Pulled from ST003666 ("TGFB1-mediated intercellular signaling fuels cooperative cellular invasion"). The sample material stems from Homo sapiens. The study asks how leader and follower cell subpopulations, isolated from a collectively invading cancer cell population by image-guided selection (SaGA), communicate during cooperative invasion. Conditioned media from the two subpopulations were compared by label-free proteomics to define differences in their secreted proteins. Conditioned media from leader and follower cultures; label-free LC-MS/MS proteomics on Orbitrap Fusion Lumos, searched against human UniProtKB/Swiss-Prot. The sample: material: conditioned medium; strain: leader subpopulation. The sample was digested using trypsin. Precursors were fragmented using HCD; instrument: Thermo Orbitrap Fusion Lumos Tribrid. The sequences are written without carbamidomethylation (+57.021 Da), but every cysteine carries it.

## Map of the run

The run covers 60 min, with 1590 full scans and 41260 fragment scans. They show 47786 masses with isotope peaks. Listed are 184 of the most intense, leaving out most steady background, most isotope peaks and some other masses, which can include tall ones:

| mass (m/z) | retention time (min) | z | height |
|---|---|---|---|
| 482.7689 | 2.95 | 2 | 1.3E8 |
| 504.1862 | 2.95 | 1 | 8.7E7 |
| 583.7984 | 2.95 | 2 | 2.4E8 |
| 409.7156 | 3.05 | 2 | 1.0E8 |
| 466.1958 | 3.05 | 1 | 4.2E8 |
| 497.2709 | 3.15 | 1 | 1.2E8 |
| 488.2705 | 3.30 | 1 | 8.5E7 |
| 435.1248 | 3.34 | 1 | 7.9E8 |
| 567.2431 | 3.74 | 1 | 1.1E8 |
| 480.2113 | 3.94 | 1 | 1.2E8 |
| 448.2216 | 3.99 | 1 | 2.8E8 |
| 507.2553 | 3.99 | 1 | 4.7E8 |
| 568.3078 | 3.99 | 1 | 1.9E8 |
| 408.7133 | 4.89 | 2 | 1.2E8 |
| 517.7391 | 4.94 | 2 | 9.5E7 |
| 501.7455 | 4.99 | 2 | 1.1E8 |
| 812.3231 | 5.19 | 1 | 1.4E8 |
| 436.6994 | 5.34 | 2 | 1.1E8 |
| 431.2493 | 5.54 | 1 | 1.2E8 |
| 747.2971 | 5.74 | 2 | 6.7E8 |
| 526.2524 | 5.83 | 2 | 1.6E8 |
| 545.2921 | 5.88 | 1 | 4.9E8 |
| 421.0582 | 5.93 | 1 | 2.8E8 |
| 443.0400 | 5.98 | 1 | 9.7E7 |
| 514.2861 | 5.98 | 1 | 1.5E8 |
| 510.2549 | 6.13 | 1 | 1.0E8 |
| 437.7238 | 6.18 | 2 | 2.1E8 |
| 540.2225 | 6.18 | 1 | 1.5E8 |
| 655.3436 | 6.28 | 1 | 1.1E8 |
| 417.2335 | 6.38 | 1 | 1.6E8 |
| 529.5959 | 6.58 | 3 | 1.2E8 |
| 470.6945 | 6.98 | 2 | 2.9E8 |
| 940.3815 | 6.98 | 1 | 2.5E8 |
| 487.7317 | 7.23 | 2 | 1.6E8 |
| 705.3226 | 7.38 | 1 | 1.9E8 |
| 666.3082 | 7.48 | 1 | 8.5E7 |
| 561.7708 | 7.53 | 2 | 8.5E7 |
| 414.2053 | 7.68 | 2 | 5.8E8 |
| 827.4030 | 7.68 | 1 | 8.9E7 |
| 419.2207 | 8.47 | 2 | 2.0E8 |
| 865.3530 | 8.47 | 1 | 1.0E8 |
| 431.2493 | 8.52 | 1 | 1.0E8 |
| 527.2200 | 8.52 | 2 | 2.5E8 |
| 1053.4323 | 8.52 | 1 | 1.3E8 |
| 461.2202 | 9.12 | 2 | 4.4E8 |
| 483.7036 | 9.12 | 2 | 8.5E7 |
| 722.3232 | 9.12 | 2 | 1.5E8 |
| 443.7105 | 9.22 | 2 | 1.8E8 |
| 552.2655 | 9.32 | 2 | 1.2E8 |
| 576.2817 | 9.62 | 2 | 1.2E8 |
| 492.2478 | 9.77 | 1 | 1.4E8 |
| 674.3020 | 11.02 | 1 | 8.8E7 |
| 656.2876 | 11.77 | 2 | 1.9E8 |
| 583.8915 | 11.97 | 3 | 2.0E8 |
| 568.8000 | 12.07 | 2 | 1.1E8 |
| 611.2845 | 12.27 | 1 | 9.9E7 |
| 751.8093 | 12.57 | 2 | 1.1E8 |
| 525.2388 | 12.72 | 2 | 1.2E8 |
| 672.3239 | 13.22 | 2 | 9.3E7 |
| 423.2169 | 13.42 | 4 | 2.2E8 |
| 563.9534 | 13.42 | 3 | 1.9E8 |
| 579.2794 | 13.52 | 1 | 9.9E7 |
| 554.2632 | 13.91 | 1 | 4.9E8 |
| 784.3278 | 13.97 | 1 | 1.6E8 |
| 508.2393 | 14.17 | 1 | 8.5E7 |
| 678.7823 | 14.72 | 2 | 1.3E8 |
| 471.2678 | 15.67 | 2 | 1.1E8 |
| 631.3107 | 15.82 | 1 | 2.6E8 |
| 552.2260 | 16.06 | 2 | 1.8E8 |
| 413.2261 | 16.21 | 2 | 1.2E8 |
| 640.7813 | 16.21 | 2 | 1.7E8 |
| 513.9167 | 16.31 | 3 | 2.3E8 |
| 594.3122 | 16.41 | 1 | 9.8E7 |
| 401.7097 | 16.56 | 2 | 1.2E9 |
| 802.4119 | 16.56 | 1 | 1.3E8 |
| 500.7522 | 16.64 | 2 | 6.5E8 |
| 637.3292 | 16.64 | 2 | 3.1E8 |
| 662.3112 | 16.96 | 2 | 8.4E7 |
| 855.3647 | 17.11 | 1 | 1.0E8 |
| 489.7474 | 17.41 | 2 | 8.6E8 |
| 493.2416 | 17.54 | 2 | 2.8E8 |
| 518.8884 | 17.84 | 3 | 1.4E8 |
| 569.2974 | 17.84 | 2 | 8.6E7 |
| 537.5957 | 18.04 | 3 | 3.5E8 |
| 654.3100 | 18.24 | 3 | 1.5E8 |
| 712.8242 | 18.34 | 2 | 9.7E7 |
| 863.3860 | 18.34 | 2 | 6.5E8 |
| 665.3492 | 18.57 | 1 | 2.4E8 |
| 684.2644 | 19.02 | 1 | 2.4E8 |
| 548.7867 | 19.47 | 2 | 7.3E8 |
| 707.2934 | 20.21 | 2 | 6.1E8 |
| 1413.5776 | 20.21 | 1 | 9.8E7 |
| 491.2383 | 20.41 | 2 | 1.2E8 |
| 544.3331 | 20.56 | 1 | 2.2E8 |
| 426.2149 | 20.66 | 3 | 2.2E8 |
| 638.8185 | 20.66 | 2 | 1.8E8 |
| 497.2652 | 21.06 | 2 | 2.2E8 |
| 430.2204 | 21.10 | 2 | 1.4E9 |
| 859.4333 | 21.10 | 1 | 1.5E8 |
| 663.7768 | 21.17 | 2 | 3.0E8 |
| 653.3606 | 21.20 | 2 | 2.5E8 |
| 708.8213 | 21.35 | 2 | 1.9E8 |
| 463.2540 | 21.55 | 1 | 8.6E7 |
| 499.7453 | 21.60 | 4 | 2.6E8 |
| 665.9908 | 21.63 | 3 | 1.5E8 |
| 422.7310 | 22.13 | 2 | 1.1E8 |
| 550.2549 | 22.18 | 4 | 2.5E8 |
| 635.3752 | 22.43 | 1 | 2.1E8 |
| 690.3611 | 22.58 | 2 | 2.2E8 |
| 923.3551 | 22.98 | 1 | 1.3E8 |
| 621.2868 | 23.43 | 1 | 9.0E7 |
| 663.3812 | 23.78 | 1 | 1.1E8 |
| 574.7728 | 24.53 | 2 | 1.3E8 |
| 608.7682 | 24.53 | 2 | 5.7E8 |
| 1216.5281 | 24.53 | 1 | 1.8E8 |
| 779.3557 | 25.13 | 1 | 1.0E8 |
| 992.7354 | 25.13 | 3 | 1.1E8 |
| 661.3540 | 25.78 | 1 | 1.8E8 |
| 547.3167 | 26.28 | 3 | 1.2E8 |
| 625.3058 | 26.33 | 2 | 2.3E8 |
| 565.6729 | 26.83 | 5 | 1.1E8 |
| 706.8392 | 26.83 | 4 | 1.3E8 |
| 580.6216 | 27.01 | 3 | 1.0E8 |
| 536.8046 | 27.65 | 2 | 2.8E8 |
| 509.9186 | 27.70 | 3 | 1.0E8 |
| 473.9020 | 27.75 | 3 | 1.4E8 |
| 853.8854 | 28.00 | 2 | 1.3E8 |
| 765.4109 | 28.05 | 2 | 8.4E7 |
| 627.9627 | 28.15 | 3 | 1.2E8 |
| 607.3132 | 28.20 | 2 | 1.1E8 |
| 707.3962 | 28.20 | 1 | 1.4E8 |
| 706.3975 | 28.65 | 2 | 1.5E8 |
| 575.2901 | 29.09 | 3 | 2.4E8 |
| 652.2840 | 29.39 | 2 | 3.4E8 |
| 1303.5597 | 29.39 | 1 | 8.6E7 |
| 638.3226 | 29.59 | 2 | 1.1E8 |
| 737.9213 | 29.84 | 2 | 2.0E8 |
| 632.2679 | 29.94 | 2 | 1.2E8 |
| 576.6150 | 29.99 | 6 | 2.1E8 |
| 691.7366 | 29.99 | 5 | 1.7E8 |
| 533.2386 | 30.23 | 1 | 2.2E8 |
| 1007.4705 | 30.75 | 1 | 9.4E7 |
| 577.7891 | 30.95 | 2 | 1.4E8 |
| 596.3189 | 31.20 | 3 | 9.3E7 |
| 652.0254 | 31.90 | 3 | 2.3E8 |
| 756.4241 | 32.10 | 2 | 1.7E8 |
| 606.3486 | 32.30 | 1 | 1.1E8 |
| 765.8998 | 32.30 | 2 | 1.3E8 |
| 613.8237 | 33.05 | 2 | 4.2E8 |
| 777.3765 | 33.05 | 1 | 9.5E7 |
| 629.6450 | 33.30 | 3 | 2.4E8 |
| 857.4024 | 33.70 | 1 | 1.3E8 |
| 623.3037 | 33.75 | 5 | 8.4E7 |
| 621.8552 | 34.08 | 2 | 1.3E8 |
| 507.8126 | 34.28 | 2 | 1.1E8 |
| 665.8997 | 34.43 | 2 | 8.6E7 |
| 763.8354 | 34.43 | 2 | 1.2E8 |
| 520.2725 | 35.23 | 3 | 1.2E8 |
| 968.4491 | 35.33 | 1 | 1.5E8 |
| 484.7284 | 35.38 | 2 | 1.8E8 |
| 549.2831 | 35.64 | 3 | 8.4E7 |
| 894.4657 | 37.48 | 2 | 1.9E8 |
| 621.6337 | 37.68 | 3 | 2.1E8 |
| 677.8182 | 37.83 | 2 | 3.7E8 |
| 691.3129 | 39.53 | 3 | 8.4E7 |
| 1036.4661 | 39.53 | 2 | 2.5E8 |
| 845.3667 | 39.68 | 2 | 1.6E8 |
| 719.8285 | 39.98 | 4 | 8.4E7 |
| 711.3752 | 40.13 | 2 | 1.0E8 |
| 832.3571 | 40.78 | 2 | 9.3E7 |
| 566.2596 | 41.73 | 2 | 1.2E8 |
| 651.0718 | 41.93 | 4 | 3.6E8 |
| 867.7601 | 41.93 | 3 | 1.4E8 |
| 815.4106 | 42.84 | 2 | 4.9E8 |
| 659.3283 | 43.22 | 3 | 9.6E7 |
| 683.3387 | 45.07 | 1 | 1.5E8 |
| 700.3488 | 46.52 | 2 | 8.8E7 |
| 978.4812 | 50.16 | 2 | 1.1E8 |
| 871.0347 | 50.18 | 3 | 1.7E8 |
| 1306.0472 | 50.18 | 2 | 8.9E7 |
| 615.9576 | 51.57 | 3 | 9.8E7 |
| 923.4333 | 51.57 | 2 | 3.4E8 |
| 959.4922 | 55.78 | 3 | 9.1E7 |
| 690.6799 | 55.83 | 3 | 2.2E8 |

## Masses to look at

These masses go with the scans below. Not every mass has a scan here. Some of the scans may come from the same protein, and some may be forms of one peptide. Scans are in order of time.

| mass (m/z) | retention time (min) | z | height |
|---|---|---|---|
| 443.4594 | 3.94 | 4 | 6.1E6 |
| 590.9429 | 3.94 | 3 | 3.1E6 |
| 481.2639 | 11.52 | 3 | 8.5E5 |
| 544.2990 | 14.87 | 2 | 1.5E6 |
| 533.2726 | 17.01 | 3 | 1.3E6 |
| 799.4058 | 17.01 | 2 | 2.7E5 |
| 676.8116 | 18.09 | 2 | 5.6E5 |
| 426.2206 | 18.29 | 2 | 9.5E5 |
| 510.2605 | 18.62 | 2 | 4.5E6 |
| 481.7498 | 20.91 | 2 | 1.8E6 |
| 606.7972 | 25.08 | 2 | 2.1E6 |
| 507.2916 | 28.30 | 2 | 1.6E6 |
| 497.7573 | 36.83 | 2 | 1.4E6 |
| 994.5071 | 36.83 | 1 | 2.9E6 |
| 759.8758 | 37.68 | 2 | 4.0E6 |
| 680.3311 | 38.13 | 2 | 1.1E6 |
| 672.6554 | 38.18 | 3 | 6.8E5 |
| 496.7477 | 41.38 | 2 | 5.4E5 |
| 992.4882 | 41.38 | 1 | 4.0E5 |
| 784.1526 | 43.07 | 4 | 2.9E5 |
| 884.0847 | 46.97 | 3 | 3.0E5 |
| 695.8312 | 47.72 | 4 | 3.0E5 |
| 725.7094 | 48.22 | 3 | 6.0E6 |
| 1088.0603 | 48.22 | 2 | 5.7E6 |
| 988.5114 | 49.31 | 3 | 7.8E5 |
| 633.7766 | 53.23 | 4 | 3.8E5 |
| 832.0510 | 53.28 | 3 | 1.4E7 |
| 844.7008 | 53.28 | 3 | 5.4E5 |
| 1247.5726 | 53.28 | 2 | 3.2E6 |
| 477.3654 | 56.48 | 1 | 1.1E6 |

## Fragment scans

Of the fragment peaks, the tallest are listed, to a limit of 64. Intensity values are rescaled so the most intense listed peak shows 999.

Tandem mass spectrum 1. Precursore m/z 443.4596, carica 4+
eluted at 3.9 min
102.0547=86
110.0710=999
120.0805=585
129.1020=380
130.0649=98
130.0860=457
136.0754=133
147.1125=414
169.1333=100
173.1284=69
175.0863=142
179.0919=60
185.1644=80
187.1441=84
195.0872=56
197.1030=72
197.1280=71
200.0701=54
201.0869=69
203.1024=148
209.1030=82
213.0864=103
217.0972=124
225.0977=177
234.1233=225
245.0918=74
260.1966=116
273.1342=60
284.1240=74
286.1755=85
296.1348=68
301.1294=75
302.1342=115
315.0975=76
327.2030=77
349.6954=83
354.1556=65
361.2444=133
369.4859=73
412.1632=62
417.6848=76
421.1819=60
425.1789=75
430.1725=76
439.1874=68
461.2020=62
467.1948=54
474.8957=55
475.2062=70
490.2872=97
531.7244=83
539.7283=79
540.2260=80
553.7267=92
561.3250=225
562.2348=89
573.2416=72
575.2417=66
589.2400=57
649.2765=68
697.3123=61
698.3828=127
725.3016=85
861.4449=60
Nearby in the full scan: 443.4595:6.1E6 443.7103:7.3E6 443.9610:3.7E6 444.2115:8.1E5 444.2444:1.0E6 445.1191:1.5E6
Matched peaks:
mz,ion
147.11,y(1) +K
260.20,y(2) +I
361.24,y(3) +T
490.29,y(4) +E
561.33,y(5) +A
698.38,y(6) +H
349.70,y(6)^2+
861.44,y(7) +Y
474.90,y(12)^3+
129.10,y(1)-18
130.09,y(1)-17
245.09,b(2)-17
234.12,a(2)
195.09,internal-HG
197.10,internal-SH-28
201.09,internal-AE
209.10,internal-HA
225.10,internal-SH
273.13,internal-YH-28
284.12,internal-AET-18
296.13,internal-HGT
301.13,internal-YH
302.13,internal-AET
412.16,internal-HEY-18
425.18,internal-GTHE
430.17,internal-HEY
102.05,immonium E
110.07,immonium H
120.08,immonium F
136.08,immonium Y
Likeliest peptide: NFSHGTHEYHAETIK
Est. probability: 99%

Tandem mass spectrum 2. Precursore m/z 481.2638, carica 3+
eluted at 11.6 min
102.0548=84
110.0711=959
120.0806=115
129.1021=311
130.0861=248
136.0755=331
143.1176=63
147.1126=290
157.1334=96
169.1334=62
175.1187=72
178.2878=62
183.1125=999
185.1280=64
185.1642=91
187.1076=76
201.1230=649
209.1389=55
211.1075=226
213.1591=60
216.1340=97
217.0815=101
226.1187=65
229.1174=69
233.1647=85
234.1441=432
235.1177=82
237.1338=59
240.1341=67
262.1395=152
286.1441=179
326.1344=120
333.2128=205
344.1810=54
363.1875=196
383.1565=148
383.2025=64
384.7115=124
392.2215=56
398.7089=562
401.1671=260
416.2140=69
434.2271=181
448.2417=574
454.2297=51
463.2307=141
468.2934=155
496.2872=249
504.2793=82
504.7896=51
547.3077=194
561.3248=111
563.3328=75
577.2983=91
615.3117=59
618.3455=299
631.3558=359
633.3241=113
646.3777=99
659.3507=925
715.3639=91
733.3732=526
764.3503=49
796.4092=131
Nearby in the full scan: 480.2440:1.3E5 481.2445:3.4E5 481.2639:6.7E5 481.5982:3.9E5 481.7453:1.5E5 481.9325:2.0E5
Matched peaks:
mz,ion
147.11,y(1) +K
262.14,y(2) +D
363.19,y(3) +T
434.23,y(4) +A
547.31,y(5) +I
646.38,y(6) +V
392.22,y(7)^2+ +H
383.20,b(3) +REP
496.29,b(4) +L
659.35,b(5) +Y
796.41,b(6) +H
398.71,b(6)^2+
448.24,b(7)^2+ +V
504.79,b(8)^2+ +I
129.10,y(1)-18
130.09,y(1)-17
416.21,y(4)-18
240.13,b(4)-17^2+
468.29,a(4)
631.36,a(5)
157.13,internal-IA-28
185.13,internal-IA
185.16,internal-VI-28
209.14,internal-HV-28
213.16,internal-VI
217.08,internal-TD
237.13,internal-HV
102.05,immonium E
110.07,immonium H
136.08,immonium Y
Likeliest peptide: REPLYHVIATDK
Est. probability: 99%
Likely also present: EVDGLDVSK/2 at m/z 481.24, with b(2) 229.12, y(2) 234.14, y(3) 333.21, b(4) 401.17, y(5) 561.32, y(6) 618.35, y(7) 733.37

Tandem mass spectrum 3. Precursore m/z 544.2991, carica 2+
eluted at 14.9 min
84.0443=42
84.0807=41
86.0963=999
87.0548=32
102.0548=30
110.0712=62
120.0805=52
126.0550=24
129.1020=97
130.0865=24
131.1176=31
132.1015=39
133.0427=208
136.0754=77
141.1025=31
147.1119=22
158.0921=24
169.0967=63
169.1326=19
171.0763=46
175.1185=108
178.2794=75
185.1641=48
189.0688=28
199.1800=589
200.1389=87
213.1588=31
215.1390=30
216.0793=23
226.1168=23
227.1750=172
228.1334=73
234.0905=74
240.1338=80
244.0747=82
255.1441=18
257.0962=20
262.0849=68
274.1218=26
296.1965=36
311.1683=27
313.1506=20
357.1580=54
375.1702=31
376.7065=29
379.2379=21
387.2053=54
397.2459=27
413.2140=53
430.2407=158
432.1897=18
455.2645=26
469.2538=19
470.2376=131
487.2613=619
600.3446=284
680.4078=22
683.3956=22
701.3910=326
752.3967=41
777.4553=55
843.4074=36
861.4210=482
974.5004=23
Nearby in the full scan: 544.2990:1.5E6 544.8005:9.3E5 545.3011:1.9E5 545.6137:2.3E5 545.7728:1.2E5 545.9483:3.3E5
Matched peaks:
mz,ion
175.12,y(1) +R
430.24,y(4) +PAS
487.26,y(5) +G
600.34,y(6) +I
701.39,y(7) +T
861.42,y(8) +C
974.50,y(9) +I
227.18,b(2) +II
387.21,b(3) +C
158.09,y(1)-17
413.21,y(4)-17
469.25,y(5)-18
843.41,y(8)-18
470.24,b(4)-18
199.18,a(2)
141.10,internal-PA-28
169.10,internal-PA
215.14,internal-TI
226.12,internal-GPA
234.09,internal-CT-28
244.07,internal-CT-18
262.08,internal-CT
274.12,internal-IC
313.15,internal-GPAS
357.16,internal-ICT-18
375.17,internal-ICT
432.19,internal-CTIG
86.10,immonium L/I
133.04,immonium C(cam)
Likeliest peptide: IICTIGPASR
Est. probability: 99%

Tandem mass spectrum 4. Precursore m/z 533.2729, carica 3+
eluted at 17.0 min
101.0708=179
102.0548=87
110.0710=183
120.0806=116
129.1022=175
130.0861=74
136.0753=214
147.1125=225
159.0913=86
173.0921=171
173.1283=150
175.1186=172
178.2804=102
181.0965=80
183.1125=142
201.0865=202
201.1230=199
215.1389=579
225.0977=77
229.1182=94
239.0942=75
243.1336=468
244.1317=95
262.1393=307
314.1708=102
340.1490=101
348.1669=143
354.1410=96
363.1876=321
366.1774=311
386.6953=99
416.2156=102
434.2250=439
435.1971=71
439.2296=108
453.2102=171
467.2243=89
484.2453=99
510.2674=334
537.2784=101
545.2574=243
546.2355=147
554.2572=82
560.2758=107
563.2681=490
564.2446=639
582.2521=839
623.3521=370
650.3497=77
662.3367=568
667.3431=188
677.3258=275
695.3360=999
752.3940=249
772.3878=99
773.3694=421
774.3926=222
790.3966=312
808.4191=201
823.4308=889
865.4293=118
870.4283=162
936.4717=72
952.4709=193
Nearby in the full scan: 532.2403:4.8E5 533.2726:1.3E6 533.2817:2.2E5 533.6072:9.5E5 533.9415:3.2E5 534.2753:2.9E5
Matched peaks:
mz,ion
147.11,y(1) +K
262.14,y(2) +D
363.19,y(3) +T
434.23,y(4) +A
563.27,y(5) +E
662.34,y(6) +V
790.40,y(7) +Q
229.12,b(2) +EV
366.18,b(3) +H
453.21,b(4) +S
582.25,b(5) +E
695.34,b(6) +I
808.42,b(7) +I
936.47,b(8) +Q
129.10,y(1)-18
130.09,y(1)-17
244.13,y(2)-18
173.09,y(3)-18^2+
416.22,y(4)-18
545.26,y(5)-18
546.24,y(5)-17
772.39,y(7)-18
773.37,y(7)-17
386.70,y(7)-18^2+
435.20,b(4)-18
564.24,b(5)-18
677.33,b(6)-18
102.05,a(1)
201.12,a(2)
554.26,a(5)
667.34,a(6)
201.09,internal-EA
225.10,internal-HS
354.14,internal-HSE
467.22,internal-HSEI
101.07,immonium Q
110.07,immonium H
Likeliest peptide: EVHSEIIQVEATDK
Est. probability: 99%
Likely also present: LEAEIATYR/2 at m/z 533.28, with y(1) 175.12, b(2) 243.13, b(3) 314.17, y(3) 439.23, y(4) 510.27, y(5) 623.35, y(6) 752.39, y(7) 823.43, y(8) 952.47

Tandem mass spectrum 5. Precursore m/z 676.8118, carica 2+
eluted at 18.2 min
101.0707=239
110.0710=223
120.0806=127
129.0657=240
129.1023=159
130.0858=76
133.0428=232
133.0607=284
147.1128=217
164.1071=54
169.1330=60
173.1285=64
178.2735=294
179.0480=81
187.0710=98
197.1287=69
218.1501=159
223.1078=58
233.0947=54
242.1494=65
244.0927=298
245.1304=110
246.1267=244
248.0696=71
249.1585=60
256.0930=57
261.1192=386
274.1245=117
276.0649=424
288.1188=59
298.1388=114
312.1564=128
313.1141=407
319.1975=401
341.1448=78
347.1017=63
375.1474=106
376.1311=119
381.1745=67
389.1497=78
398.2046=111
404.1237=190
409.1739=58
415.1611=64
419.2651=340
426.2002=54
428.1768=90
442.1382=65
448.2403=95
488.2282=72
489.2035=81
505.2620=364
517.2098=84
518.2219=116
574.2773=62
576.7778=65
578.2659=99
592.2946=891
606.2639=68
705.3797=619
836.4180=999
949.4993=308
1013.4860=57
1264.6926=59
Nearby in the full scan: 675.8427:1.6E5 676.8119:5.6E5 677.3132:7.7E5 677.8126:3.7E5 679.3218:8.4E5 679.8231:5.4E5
Matched peaks:
mz,ion
147.11,y(1) +K
218.15,y(2) +A
319.20,y(3) +T
448.24,y(4) +E
505.26,y(5) +G
592.29,y(6) +S
705.38,y(7) +L
836.42,y(8) +M
949.50,y(9) +I
129.07,b(2) +GA
244.09,b(3) +D
404.12,b(4) +C
517.21,b(5) +I
129.10,y(1)-18
130.09,y(1)-17
574.28,y(6)-18
101.07,a(2)
376.13,a(4)
187.07,internal-AD
245.13,internal-IM
246.13,internal-CI-28
248.07,internal-DC-28
274.12,internal-CI
276.06,internal-DC
288.12,internal-GET
347.10,internal-ADC
389.15,internal-DCI
133.04,immonium C(cam)
Likeliest peptide: GADCIMLSGETAK
Est. probability: 99%

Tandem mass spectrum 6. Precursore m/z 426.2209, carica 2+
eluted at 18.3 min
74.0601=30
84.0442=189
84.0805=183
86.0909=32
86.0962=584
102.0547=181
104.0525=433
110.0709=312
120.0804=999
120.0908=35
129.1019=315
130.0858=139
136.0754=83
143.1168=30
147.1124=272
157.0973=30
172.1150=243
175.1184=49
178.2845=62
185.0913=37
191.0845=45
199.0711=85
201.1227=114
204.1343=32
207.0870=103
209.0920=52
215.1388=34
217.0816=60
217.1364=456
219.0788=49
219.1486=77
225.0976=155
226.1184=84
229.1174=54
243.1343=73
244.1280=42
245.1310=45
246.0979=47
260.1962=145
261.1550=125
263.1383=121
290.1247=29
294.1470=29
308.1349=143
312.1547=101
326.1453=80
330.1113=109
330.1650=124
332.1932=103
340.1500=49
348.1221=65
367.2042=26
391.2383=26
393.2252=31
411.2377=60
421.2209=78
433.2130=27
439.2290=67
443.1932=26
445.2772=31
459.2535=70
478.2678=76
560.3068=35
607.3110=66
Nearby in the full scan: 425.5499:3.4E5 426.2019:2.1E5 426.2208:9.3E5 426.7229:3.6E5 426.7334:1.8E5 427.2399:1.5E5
Matched peaks:
mz,ion
147.11,y(1) +K
260.20,y(2) +I
391.24,y(3) +M
478.27,y(4) +S
607.31,y(5) +E
245.13,b(2) +ML
129.10,y(1)-18
130.09,y(1)-17
443.19,b(4)-18
217.14,a(2)
312.15,internal-LES-18
330.11,internal-ESM-18
330.17,internal-LES
348.12,internal-ESM
84.04,immonium E-18
84.08,immonium K-17
86.10,immonium L/I
102.05,immonium E
104.05,immonium M
Likeliest peptide: MLESMIK
Est. probability: 80%
Other possibilities: another sequence or form 20%

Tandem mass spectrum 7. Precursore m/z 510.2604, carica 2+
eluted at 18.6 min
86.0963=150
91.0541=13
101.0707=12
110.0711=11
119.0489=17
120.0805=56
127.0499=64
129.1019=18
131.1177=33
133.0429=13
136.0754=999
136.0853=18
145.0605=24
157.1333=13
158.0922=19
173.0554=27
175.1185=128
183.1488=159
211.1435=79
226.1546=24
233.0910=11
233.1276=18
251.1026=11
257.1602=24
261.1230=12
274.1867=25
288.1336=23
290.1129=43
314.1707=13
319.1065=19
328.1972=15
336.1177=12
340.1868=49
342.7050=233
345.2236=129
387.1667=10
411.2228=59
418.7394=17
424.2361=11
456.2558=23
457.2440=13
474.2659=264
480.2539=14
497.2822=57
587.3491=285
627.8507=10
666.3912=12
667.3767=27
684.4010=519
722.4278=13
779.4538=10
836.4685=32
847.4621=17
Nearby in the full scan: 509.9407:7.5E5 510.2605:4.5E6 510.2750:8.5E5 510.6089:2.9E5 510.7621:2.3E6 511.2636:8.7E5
Matched peaks:
mz,ion
175.12,y(1) +R
274.19,y(2) +V
345.22,y(3) +A
474.27,y(4) +E
587.35,y(5) +L
684.40,y(6) +P
342.71,y(6)^2+
847.46,y(7) +Y
424.24,y(7)^2+
173.06,b(2) +GD
336.12,b(3) +Y
158.09,y(1)-17
257.16,y(2)-17
328.20,y(3)-17
456.26,y(4)-18
457.24,y(4)-17
666.39,y(6)-18
667.38,y(6)-17
145.06,a(2)
183.15,internal-PL-28
211.14,internal-PL
233.13,internal-YP-28
261.12,internal-YP
314.17,internal-LEA
340.19,internal-PLE
411.22,internal-PLEA
86.10,immonium L/I
136.08,immonium Y
Likeliest peptide: GDYPLEAVR
Est. probability: 99%
Likely also present: LCGTFLGGPKPPQR/3 at m/z 509.94, with y(4) 497.28, y(6) 722.43, y(7) 779.45, y(8) 836.47

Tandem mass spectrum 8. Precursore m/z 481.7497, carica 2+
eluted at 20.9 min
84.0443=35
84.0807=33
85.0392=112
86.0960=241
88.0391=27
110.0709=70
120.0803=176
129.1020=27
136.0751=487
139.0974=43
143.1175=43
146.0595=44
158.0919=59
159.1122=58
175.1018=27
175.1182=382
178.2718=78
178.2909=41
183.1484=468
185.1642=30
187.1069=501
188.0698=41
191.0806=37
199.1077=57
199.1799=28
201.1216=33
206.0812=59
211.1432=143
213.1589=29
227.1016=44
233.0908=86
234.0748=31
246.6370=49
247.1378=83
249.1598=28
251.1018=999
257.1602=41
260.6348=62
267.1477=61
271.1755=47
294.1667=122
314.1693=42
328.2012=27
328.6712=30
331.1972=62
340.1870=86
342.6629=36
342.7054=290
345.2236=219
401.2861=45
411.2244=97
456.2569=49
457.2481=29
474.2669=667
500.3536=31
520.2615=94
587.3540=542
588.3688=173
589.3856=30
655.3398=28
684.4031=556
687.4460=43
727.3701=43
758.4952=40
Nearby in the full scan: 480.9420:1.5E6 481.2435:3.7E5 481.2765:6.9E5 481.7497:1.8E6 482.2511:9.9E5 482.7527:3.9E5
Compared with scan 7, the neutral mass is about 57.02 Da lighter. Recurring here: that scan's y(1), y(3), y(4), y(5), y(6) and y(6)^2+.
Matched peaks:
mz,ion
175.12,y(1) +R
345.22,y(3) +AV
474.27,y(4) +E
587.35,y(5) +L
684.40,y(6) +P
342.71,y(6)^2+
158.09,y(1)-17
257.16,y(2)-17
328.20,y(3)-17
456.26,y(4)-18
88.04,a(1)
251.10,a(2)
183.15,internal-PL-28
211.14,internal-PL
314.17,internal-LEA
340.19,internal-PLE
411.22,internal-PLEA
84.04,immonium E-18
86.10,immonium L/I
136.08,immonium Y
Likeliest peptide: DYPLEAVR
Est. probability: 99%

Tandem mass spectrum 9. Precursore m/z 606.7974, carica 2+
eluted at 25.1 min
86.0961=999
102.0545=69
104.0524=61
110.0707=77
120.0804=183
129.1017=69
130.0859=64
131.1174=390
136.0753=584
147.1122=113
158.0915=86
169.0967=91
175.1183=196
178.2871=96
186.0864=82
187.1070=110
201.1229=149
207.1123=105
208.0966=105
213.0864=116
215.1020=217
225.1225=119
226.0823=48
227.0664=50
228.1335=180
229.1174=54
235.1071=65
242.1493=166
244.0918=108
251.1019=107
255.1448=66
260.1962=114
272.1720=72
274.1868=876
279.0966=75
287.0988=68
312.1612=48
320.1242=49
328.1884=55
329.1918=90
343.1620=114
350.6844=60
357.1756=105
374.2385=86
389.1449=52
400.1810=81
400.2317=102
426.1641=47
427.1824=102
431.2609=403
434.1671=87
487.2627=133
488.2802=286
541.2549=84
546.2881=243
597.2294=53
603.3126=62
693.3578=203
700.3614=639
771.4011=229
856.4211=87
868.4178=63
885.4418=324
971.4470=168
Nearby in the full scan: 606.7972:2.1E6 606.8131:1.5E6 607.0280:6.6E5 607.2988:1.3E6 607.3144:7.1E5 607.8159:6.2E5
Matched peaks:
mz,ion
147.11,y(1) +K
260.20,y(2) +L
374.24,y(3) +N
431.26,y(4) +G
546.29,y(5) +D
693.36,y(6) +F
856.42,y(7) +Y
971.45,y(8) +D
242.15,b(2) +LQ
357.18,b(3) +D
129.10,y(1)-18
130.09,y(1)-17
541.25,y(9)-18^2+
225.12,b(2)-17
287.10,internal-DGN
320.12,internal-FDG
400.18,internal-DGNL
426.16,internal-DYF
434.17,internal-FDGN
86.10,immonium L/I
120.08,immonium F
136.08,immonium Y
Likeliest peptide: LQDYFDGNLK
Est. probability: 99%

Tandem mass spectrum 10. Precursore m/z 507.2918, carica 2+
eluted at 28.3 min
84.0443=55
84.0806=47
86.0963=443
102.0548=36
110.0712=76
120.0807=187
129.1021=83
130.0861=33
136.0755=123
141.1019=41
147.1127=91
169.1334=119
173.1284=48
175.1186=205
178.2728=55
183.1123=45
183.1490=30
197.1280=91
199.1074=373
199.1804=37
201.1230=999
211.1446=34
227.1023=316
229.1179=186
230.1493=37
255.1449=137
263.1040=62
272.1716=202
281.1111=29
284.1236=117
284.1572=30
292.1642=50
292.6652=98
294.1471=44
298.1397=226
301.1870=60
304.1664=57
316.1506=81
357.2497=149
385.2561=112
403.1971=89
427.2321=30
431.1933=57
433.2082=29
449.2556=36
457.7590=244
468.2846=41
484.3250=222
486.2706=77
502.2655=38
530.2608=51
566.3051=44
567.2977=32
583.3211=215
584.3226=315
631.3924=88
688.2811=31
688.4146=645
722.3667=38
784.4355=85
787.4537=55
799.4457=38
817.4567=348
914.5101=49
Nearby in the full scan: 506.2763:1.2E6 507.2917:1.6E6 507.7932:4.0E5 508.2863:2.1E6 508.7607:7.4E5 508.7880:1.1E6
Matched peaks:
mz,ion
175.12,y(1) +R
272.17,y(2) +P
385.26,y(3) +I
484.33,y(4) +V
631.39,y(5) +F
688.41,y(6) +G
817.46,y(7) +E
914.51,y(8) +P
457.76,y(8)^2+
197.13,b(2) +VP
530.26,b(5) +EGF
255.14,y(2)-17
799.45,y(7)-18
169.13,a(2)
502.27,a(5)
284.12,internal-PEG
304.17,internal-GFV
431.19,internal-PEGF
433.21,internal-EGFV
84.04,immonium E-18
86.10,immonium L/I
102.05,immonium E
120.08,immonium F
Likeliest peptide: VPEGFVIPR
Est. probability: 99%

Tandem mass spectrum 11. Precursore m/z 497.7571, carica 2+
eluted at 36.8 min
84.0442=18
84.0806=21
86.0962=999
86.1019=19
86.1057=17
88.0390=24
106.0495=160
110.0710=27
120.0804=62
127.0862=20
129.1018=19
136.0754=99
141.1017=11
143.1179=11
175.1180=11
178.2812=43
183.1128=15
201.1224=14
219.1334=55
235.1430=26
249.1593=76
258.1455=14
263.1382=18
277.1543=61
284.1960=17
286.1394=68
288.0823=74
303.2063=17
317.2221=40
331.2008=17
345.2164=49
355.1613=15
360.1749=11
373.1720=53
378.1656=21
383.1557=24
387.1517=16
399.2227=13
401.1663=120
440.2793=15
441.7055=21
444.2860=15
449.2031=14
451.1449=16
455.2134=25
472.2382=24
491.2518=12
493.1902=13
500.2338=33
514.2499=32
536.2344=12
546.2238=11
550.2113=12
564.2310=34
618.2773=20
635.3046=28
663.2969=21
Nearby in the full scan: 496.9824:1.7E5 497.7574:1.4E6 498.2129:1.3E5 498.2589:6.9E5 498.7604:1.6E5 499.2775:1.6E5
Matched peaks:
mz,ion
106.05,y(1) +S
219.13,y(2) +I
277.15,b(2) +IY
491.25,b(4) +VD
663.30,b(6) +DG
88.04,y(1)-18
201.12,y(2)-18
249.16,a(2)
635.30,a(6)
235.14,internal-YV-28
263.14,internal-YV
284.20,internal-GLI
286.14,internal-DGL
288.08,internal-DDG
378.17,internal-YVD
387.15,internal-VDDG
399.22,internal-DGLI
401.17,internal-DDGL
493.19,internal-YVDD
86.10,immonium L/I
136.08,immonium Y
Likeliest peptide: IYVDDGLIS
Est. probability: 98%

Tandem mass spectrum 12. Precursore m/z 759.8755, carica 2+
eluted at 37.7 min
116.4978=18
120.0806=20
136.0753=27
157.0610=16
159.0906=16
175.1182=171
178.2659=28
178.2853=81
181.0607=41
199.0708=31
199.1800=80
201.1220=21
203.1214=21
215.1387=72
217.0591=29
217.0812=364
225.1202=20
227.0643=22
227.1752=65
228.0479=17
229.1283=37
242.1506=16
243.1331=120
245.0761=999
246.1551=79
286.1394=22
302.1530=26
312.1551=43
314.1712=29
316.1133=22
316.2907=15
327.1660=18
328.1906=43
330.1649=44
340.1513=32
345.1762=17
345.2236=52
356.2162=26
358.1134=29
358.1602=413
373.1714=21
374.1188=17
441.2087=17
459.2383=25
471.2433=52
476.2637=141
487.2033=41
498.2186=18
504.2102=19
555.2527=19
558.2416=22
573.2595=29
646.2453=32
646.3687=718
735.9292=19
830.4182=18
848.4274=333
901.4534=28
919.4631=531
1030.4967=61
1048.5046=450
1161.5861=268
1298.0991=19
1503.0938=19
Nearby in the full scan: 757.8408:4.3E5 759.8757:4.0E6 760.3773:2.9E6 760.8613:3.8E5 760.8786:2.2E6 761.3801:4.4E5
Matched peaks:
mz,ion
175.12,y(1) +R
246.16,y(2) +A
345.22,y(3) +V
476.26,y(4) +M
646.37,y(6) +GI
848.43,y(8) +SD
919.46,y(9) +A
1048.50,y(10) +E
1161.59,y(11) +L
245.08,b(2) +DE
358.16,b(3) +I
471.24,b(4) +L
229.13,y(2)-17
459.24,y(4)-17
830.42,y(8)-18
901.45,y(9)-18
1030.50,y(10)-18
227.06,b(2)-18
340.15,b(3)-18
217.08,a(2)
330.16,a(3)
199.18,internal-IL-28
215.14,internal-EI-28
227.18,internal-IL
243.13,internal-EI
286.14,internal-DGI
302.15,internal-GIM
314.17,internal-LEA
356.22,internal-EIL
373.17,internal-SDGI
Likeliest peptide: DEILEASDGIMVAR
Est. probability: 99%

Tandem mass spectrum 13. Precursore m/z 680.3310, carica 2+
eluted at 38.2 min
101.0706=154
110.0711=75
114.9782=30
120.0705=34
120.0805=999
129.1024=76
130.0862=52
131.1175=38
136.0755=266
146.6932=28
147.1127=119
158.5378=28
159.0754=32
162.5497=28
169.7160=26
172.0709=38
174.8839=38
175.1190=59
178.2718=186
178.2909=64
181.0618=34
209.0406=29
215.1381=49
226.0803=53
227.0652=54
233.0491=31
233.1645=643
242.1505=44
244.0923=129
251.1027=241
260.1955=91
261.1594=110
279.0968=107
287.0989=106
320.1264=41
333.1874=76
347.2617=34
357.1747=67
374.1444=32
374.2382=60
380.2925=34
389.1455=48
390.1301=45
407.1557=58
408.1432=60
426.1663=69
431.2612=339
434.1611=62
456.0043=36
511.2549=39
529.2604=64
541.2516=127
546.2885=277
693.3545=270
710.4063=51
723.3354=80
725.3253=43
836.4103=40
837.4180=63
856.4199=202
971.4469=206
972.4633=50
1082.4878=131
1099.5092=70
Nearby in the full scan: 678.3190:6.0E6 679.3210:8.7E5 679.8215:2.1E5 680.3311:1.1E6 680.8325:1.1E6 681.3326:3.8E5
Relative to scan 9, this peptide measures about 147.07 Da heavier. Recurring here: that scan's y(1), y(2), y(3), y(4), y(5), y(6), y(7) and y(8).
Matched peaks:
mz,ion
147.11,y(1) +K
260.20,y(2) +L
374.24,y(3) +N
431.26,y(4) +G
546.29,y(5) +D
693.35,y(6) +F
856.42,y(7) +Y
971.45,y(8) +D
1099.51,y(9) +Q
261.16,b(2) +FL
129.10,y(1)-18
130.09,y(1)-17
529.26,y(5)-17
1082.49,y(9)-17
541.25,y(9)-18^2+
233.16,a(2)
172.07,internal-GN
242.15,internal-LQ
244.09,internal-QD
251.10,internal-DY-28
279.10,internal-DY
287.10,internal-DGN
320.13,internal-FDG
357.17,internal-LQD
407.16,internal-QDY
426.17,internal-DYF
101.07,immonium Q
120.08,immonium F
136.08,immonium Y
Likeliest peptide: FLQDYFDGNLK
Est. probability: 99%

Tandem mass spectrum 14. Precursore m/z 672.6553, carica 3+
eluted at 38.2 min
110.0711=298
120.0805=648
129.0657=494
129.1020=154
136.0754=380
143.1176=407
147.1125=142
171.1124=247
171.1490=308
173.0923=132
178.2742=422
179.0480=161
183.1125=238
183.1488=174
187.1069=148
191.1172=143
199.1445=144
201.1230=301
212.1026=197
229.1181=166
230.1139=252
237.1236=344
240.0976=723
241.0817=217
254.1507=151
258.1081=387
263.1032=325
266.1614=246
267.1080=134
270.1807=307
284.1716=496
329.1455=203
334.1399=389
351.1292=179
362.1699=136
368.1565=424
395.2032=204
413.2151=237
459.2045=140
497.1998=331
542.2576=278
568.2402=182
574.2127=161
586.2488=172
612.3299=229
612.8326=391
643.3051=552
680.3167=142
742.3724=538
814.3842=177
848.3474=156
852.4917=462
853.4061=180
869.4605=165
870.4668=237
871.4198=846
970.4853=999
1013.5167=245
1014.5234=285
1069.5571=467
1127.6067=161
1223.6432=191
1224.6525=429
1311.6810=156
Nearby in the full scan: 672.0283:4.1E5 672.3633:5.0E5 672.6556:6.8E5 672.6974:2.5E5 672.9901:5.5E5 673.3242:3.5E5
Matched peaks:
mz,ion
147.11,y(1) +K
284.17,y(2) +H
413.22,y(3) +E
542.26,y(4) +E
643.31,y(5) +T
742.37,y(6) +V
871.42,y(7) +E
970.49,y(8) +V
1069.56,y(9) +V
258.11,b(2) +EQ
586.25,b(5) +QEA
848.35,b(7) +FD
129.10,y(1)-18
266.16,y(2)-18
395.20,y(3)-18
853.41,y(7)-18
240.10,b(2)-18
241.08,b(2)-17
368.16,b(3)-18
497.20,b(4)-18
568.24,b(5)-18
230.11,a(2)
171.15,internal-VV-28
183.11,internal-VT-18
199.14,internal-VV
201.12,internal-VT
229.12,internal-VE
263.10,internal-FD
267.11,internal-EH
329.15,internal-QEA
334.14,internal-AFD
362.17,internal-FDV
110.07,immonium H
120.08,immonium F
Likeliest peptide: EQQEAFDVVVEVTEEHK
Est. probability: 99%

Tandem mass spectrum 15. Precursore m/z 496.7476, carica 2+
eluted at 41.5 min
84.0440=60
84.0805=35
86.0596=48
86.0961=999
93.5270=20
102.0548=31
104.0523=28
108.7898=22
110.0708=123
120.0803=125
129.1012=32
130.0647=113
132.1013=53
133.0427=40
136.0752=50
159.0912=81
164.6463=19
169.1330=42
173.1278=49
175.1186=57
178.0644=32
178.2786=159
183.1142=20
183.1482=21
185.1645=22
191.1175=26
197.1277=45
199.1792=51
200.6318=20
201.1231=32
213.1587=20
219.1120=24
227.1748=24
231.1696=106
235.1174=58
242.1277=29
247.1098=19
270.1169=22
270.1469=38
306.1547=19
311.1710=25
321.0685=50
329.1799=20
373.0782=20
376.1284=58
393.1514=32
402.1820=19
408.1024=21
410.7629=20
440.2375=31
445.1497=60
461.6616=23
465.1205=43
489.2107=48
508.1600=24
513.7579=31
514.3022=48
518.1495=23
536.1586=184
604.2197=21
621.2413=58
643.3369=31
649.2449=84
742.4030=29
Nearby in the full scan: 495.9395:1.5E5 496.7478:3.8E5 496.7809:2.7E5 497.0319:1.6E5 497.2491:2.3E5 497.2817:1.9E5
Matched peaks:
mz,ion
132.10,y(1) +L
231.17,y(2) +V
321.07,b(2) +CC
408.10,b(3) +S
465.12,b(4) +G
536.16,b(5) +A
649.24,b(6) +I
213.16,y(2)-18
518.15,b(5)-18
133.04,a(1)
508.16,a(5)
199.18,internal-II-28
227.17,internal-II
329.18,internal-SGAI
376.13,internal-CSGA
86.10,immonium L/I
Likeliest peptide: CCSGAIIVL
Est. probability: 99%

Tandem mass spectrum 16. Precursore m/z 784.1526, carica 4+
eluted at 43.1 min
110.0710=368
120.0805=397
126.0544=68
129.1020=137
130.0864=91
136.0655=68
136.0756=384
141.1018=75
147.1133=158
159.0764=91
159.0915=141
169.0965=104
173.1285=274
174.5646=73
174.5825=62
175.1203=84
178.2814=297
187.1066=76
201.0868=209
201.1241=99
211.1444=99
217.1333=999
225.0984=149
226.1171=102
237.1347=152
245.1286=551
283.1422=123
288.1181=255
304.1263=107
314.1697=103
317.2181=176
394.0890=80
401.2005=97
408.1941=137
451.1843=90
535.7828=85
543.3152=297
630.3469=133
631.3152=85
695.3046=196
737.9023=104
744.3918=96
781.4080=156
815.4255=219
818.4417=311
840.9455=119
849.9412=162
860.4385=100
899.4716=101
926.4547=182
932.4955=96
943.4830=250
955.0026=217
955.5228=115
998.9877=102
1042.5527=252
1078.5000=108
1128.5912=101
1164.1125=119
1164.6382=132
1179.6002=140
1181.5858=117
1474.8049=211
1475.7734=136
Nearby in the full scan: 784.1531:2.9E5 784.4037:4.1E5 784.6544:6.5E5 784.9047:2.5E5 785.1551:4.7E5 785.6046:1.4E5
Matched peaks:
mz,ion
147.11,y(1) +K
317.22,y(3) +GL
543.32,y(5) +PE
630.35,y(6) +S
744.39,y(7) +N
815.43,y(8) +A
943.48,y(9) +Q
1042.55,y(10) +V
1179.60,y(11) +H
1474.80,y(14) +PVV
737.90,y(14)^2+
781.41,y(15)^2+ +S
849.94,y(16)^2+ +H
899.47,y(17)^2+ +V
245.13,b(2) +PF
408.19,b(3) +Y
695.30,b(6) +SAE
129.10,y(1)-18
130.09,y(1)-17
926.45,y(9)-17
840.95,y(16)-18^2+
955.00,y(18)-17^2+
217.13,a(2)
159.08,internal-SA
173.13,internal-SI-28
201.09,internal-AE
201.12,internal-SI
225.10,internal-HS
237.13,internal-VH
288.12,internal-SAE
314.17,internal-AEI
401.20,internal-SAEI
451.18,internal-YSAE
110.07,immonium H
120.08,immonium F
136.08,immonium Y
Likeliest peptide: PFYSAEIAESIQVHSPVVHVQANSPEGLK
Est. probability: 99%

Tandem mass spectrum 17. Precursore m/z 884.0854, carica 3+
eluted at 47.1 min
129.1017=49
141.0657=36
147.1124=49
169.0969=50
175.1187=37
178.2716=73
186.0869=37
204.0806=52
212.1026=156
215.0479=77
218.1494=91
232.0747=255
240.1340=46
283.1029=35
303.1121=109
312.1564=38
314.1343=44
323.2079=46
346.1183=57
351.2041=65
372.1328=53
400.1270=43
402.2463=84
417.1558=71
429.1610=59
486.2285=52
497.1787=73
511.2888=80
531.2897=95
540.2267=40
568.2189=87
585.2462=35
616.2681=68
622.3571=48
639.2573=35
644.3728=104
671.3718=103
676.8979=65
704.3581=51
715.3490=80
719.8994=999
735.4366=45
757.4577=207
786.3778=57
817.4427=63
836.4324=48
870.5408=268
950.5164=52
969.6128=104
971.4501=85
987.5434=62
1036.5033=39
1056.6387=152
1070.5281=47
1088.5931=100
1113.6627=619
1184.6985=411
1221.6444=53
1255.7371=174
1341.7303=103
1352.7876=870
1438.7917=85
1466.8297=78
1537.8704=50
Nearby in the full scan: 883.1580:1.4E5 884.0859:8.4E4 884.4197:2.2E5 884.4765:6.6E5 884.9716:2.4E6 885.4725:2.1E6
Relative to scan 5, the neutral mass is about 1297.63 Da heavier. The peaks in common include that scan's y(1), y(2) and y(8).
Matched peaks:
mz,ion
147.11,y(1) +K
218.15,y(2) +A
836.43,y(8)
616.27,b(6)
715.35,b(7) +V
786.38,b(8) +A
971.45,b(10) +NA
486.23,b(10)^2+
1070.53,b(11) +V
129.10,y(1)-18
Likeliest peptide: RAEGSDVANAVLDGADCIMLSGETAK
Est. probability: 80%
Other possibilities: another sequence or form 20%

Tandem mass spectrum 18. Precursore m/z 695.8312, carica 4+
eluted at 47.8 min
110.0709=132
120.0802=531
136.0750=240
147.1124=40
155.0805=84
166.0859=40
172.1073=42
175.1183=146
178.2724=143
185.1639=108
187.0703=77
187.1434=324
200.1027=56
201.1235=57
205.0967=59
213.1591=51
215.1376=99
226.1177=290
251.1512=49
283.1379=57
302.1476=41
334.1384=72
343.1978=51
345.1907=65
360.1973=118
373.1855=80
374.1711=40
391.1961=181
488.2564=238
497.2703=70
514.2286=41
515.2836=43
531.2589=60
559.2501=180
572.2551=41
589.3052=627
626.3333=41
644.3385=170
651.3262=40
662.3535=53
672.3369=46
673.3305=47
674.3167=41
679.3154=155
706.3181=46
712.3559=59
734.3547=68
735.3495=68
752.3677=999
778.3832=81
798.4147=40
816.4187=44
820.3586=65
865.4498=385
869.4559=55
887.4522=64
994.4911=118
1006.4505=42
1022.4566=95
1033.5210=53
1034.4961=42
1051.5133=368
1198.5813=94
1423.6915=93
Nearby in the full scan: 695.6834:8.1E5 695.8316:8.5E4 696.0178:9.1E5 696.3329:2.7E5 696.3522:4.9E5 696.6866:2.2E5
Matched peaks:
mz,ion
166.09,y(1) +F
391.20,y(3) +PQ
1051.51,y(18)^2+
251.15,b(2) +LH
679.32,b(6)
778.38,b(7) +V
1022.46,b(9) +ED
373.19,y(3)-18
374.17,y(3)-17
994.49,y(9)-18
110.07,immonium H
120.08,immonium F
Likeliest peptide: LHNQGEVEDIFFDSHSVNAHIPQF
Est. probability: 80%
Other possibilities: another sequence or form 20%

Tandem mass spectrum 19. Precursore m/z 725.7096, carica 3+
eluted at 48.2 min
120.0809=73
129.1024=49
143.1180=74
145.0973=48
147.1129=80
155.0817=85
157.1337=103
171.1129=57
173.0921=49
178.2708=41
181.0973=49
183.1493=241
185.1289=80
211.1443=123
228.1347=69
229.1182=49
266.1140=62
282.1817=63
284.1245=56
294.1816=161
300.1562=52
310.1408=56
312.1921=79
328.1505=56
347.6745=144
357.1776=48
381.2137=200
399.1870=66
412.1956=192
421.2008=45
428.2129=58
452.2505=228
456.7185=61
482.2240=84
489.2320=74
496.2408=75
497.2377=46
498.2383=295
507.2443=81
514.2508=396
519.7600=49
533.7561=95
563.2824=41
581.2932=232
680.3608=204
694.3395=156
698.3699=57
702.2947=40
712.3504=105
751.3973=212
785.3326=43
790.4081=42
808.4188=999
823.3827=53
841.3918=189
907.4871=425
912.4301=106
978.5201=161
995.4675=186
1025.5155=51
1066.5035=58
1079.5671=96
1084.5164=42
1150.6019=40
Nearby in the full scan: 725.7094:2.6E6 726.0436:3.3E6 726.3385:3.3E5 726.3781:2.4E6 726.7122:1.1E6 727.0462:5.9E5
Matched peaks:
mz,ion
147.11,y(1) +K
294.18,y(2) +F
381.21,y(3) +S
452.25,y(4) +A
581.29,y(5) +E
680.36,y(6) +V
751.40,y(7) +A
808.42,y(8) +G
907.49,y(9) +V
978.52,y(10) +A
1079.57,y(11) +T
1150.60,y(12) +A
185.13,b(2) +LA
282.18,b(3) +P
698.37,b(7)
1025.52,b(10) +PTE
129.10,y(1)-18
563.28,y(5)-18
790.41,y(8)-18
157.13,a(2)
143.12,internal-AV-28
145.10,internal-AT-28
155.08,internal-AT-18
171.11,internal-AV
173.09,internal-AT
183.15,internal-PI-28
211.14,internal-PI
228.13,internal-AVG
229.12,internal-VE
300.16,internal-AVE
310.14,internal-PTE-18
312.19,internal-PIT
328.15,internal-PTE
357.18,internal-GAVE
399.19,internal-PTEA
514.25,internal-PITSD
120.08,immonium F
Likeliest peptide: LAPITSDPTEATAVGAVEASFK
Est. probability: 99%

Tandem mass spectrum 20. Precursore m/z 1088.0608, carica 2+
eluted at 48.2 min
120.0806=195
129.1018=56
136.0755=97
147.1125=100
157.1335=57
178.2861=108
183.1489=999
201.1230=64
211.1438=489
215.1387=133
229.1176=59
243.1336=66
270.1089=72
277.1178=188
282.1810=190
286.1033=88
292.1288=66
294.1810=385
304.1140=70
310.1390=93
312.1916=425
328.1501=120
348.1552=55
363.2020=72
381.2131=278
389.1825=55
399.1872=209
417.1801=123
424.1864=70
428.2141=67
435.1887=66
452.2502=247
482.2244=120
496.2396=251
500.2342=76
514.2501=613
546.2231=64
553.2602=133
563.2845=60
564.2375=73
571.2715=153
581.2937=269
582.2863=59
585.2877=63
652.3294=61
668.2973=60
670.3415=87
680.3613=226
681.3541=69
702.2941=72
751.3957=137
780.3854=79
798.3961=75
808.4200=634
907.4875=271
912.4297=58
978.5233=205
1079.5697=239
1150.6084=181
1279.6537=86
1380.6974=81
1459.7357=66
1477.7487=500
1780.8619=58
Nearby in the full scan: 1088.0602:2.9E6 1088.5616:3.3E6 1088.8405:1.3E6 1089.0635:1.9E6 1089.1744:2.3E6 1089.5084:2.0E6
Same neutral mass as scan 19, in a different charge state and at about the same time. The peaks in common include scan 19's y(5), y(6), y(7), y(8), y(9), y(10), y(11) and y(12).
Matched peaks:
mz,ion
147.11,y(1) +K
294.18,y(2) +F
381.21,y(3) +S
452.25,y(4) +A
581.29,y(5) +E
680.36,y(6) +V
751.40,y(7) +A
808.42,y(8) +G
907.49,y(9) +V
978.52,y(10) +A
1079.57,y(11) +T
1150.61,y(12) +A
1279.65,y(13) +E
1380.70,y(14) +T
1477.75,y(15) +P
1780.86,y(18) +TSD
282.18,b(3) +LAP
129.10,y(1)-18
363.20,y(3)-18
563.28,y(5)-18
1459.74,y(15)-18
157.13,a(2)
183.15,internal-PI-28
201.12,internal-VE-28
211.14,internal-PI
215.14,internal-IT
229.12,internal-VE
286.10,internal-TSD-18
304.11,internal-TSD
310.14,internal-PTE-18
312.19,internal-PIT
328.15,internal-PTE
399.19,internal-PTEA
435.19,internal-EASF
500.23,internal-PTEAT
514.25,internal-PITSD
571.27,internal-PTEATA
120.08,immonium F
Likeliest peptide: LAPITSDPTEATAVGAVEASFK
Est. probability: 98%

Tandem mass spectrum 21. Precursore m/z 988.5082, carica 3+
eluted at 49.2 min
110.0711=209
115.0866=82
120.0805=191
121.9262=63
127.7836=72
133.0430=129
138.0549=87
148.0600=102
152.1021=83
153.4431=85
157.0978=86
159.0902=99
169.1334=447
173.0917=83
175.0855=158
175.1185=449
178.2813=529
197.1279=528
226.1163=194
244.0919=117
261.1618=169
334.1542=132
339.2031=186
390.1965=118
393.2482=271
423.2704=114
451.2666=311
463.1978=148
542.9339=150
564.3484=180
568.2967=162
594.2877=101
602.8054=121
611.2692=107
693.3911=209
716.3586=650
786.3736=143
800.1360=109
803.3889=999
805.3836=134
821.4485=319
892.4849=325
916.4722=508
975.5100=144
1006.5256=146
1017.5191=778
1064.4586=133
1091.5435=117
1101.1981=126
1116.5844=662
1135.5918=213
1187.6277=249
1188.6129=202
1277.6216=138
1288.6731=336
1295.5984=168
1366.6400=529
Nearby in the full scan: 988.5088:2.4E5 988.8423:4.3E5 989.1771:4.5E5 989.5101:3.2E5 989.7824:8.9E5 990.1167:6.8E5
Matched peaks:
mz,ion
175.12,y(1) +R
716.36,y(6)
803.39,y(7) +S
916.47,y(8) +L
1017.52,y(9) +T
1116.58,y(10) +V
1187.63,y(11) +A
1288.67,y(12) +T
451.27,b(4)
564.35,b(5) +I
693.39,b(6) +E
821.45,b(7) +Q
892.48,b(8) +A
1006.53,b(9) +N
568.30,b(10)^2+ +E
1295.60,b(11) +C
1366.64,b(12) +A
197.13,b(2)-18
423.27,a(4)
173.09,internal-TA
244.09,internal-NE
110.07,immonium H
133.04,immonium C(cam)
Likeliest peptide: LTVHIEQANECAPVITAVTLSPSELDR
Est. probability: 99%

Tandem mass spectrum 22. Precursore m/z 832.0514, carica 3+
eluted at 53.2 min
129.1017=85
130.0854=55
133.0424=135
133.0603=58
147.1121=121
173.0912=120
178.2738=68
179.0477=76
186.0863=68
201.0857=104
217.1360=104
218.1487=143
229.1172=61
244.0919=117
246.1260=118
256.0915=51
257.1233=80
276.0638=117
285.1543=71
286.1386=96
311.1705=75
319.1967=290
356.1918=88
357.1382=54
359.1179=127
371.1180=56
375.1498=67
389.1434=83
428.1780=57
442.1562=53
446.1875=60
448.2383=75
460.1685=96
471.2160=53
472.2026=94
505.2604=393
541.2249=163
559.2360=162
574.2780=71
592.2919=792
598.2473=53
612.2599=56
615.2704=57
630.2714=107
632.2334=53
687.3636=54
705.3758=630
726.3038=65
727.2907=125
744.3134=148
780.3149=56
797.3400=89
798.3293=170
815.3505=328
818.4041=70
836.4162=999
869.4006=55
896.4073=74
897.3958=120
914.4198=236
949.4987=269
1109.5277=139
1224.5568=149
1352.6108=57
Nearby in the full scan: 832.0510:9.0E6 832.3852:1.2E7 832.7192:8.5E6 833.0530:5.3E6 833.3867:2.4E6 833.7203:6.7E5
Relative to scan 5, this peptide measures about 1141.52 Da heavier. Shared peaks include scan 5's y(2), y(3), y(4), y(5), y(6), y(7), y(8) and y(9).
Matched peaks:
mz,ion
147.11,y(1) +K
218.15,y(2) +A
319.20,y(3) +T
448.24,y(4) +E
505.26,y(5) +G
592.29,y(6) +S
705.38,y(7) +L
836.42,y(8) +M
949.50,y(9) +I
1109.53,y(10) +C
1224.56,y(11) +D
1352.61,y(13) +GA
201.09,b(2) +AE
460.17,b(5) +GSD
559.24,b(6) +V
630.27,b(7) +A
744.31,b(8) +N
815.35,b(9) +A
914.42,b(10) +V
129.10,y(1)-18
130.09,y(1)-17
574.28,y(6)-18
687.36,y(7)-18
818.40,y(8)-18
442.16,b(5)-18
541.22,b(6)-18
612.26,b(7)-18
726.30,b(8)-18
727.29,b(8)-17
797.34,b(9)-18
798.33,b(9)-17
896.41,b(10)-18
897.40,b(10)-17
173.09,a(2)
186.09,internal-AN
229.12,internal-LD
244.09,internal-DGA
257.12,internal-ANA
276.06,internal-DC
285.15,internal-VAN
286.14,internal-DVA
356.19,internal-VANA
359.12,internal-DGAD
375.15,internal-SGET
133.04,immonium C(cam)
Likeliest peptide: AEGSDVANAVLDGADCIMLSGETAK
Est. probability: 99%

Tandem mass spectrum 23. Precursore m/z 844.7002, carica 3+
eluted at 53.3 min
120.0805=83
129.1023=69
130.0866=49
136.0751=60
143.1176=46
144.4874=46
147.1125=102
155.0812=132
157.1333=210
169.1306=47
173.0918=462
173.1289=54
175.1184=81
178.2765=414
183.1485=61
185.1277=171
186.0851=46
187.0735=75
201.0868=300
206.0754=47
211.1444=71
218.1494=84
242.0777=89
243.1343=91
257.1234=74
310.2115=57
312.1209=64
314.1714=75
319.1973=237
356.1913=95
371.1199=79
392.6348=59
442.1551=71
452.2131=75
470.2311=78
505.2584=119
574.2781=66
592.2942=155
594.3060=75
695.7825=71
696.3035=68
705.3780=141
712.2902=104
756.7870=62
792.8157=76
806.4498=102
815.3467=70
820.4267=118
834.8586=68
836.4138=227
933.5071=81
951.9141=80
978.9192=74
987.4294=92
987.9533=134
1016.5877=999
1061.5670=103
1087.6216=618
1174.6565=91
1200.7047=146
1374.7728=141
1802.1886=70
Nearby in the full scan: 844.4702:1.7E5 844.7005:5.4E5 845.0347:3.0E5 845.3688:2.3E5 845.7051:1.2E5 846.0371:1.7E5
Against scan 22, the neutral mass is about 37.95 Da heavier. The peaks in common include scan 22's b(9), y(1), y(2), y(3), y(5), y(6), y(7) and y(8).
Matched peaks:
mz,ion
147.11,y(1) +K
218.15,y(2) +A
319.20,y(3) +T
505.26,y(5) +GE
592.29,y(6) +S
705.38,y(7) +L
836.41,y(8) +M
695.78,y(13)^2+
951.91,y(18)^2+
987.43,y(19)^2+ +A
201.09,b(2) +AE
815.35,b(9)
129.10,y(1)-18
130.09,y(1)-17
574.28,y(6)-18
978.92,y(19)-17^2+
442.16,b(5)-18
173.09,a(2)
257.12,internal-ANA
356.19,internal-VANA
Likeliest peptide: AEGSDVANAVLDGADCIMLSGETAK, carrying a calcium ion in place of two protons (+37.947 Da) at an undetermined site
Est. probability: 90%

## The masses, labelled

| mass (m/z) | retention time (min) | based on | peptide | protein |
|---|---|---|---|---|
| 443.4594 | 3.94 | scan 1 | NFSHGTHEYHAETIK | PKM |
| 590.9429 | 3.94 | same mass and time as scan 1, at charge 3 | NFSHGTHEYHAETIK | PKM |
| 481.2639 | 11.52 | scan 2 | REPLYHVIATDK | FAT1 |
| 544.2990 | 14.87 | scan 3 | IICTIGPASR | PKM |
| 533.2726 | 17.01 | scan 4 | EVHSEIIQVEATDK | FAT1 |
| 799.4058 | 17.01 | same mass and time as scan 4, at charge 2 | EVHSEIIQVEATDK | FAT1 |
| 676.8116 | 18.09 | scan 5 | GADCIMLSGETAK | PKM (or a close relative) |
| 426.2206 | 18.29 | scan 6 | MLESMIK (uncertain) | PKM, if the peptide is right |
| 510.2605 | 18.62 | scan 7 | GDYPLEAVR | PKM |
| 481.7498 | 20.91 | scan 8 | DYPLEAVR | PKM |
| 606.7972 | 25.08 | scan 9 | LQDYFDGNLK | PDIA3 |
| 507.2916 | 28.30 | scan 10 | VPEGFVIPR | NAMPT |
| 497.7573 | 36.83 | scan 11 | IYVDDGLIS | PKM |
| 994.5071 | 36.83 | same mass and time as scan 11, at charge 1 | IYVDDGLIS | PKM |
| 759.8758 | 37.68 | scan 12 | DEILEASDGIMVAR | PKM |
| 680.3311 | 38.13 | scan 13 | FLQDYFDGNLK | PDIA3 |
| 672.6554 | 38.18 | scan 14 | EQQEAFDVVVEVTEEHK | FAT1 |
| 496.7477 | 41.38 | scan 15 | CCSGAIIVL | PKM |
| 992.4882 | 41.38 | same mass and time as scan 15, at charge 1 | CCSGAIIVL | PKM |
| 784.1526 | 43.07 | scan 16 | PFYSAEIAESIQVHSPVVHVQANSPEGLK | FAT1 |
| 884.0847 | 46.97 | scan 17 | RAEGSDVANAVLDGADCIMLSGETAK (uncertain) | PKM, if the peptide is right |
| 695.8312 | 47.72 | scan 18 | LHNQGEVEDIFFDSHSVNAHIPQF (uncertain) | FAT1, if the peptide is right |
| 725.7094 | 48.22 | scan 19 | LAPITSDPTEATAVGAVEASFK | PKM |
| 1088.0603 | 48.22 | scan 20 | LAPITSDPTEATAVGAVEASFK | PKM |
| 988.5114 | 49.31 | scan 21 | LTVHIEQANECAPVITAVTLSPSELDR | FAT1 |
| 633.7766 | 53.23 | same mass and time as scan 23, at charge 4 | AEGSDVANAVLDGADCIMLSGETAK plus a calcium ion in place of two protons (+37.947 Da), site not determined | PKM |
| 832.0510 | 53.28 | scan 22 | AEGSDVANAVLDGADCIMLSGETAK | PKM |
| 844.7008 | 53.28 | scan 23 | AEGSDVANAVLDGADCIMLSGETAK plus a calcium ion in place of two protons (+37.947 Da), site not determined | PKM |
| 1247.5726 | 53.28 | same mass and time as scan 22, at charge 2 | AEGSDVANAVLDGADCIMLSGETAK | PKM |
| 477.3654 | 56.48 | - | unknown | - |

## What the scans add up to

- Scans 1, 3, 5, 7, 8, 11, 12, 15, 19, 20, 22 and 23: 10 peptides of Pyruvate kinase PKM (PKM, P14618). These scans cover residues 47-56, 75-89, 174-182, 281-294, 343-376 and 401-431 of its 531 residues. 1 of the peptides could also come from a close relative. Scans 6 and 17 may belong here too.
- Scans 2, 4, 14, 16 and 21: 5 peptides of Protocadherin Fat 1 (FAT1, Q14517). These scans cover residues 243-269, 836-849, 1268-1279, 2042-2058 and 2185-2213 of its 4588 residues. Scan 18 may belong here too.
- Scans 9 and 13: 2 peptides of Protein disulfide-isomerase A3 (PDIA3, P30101). These scans cover residues 352-362 of its 505 residues.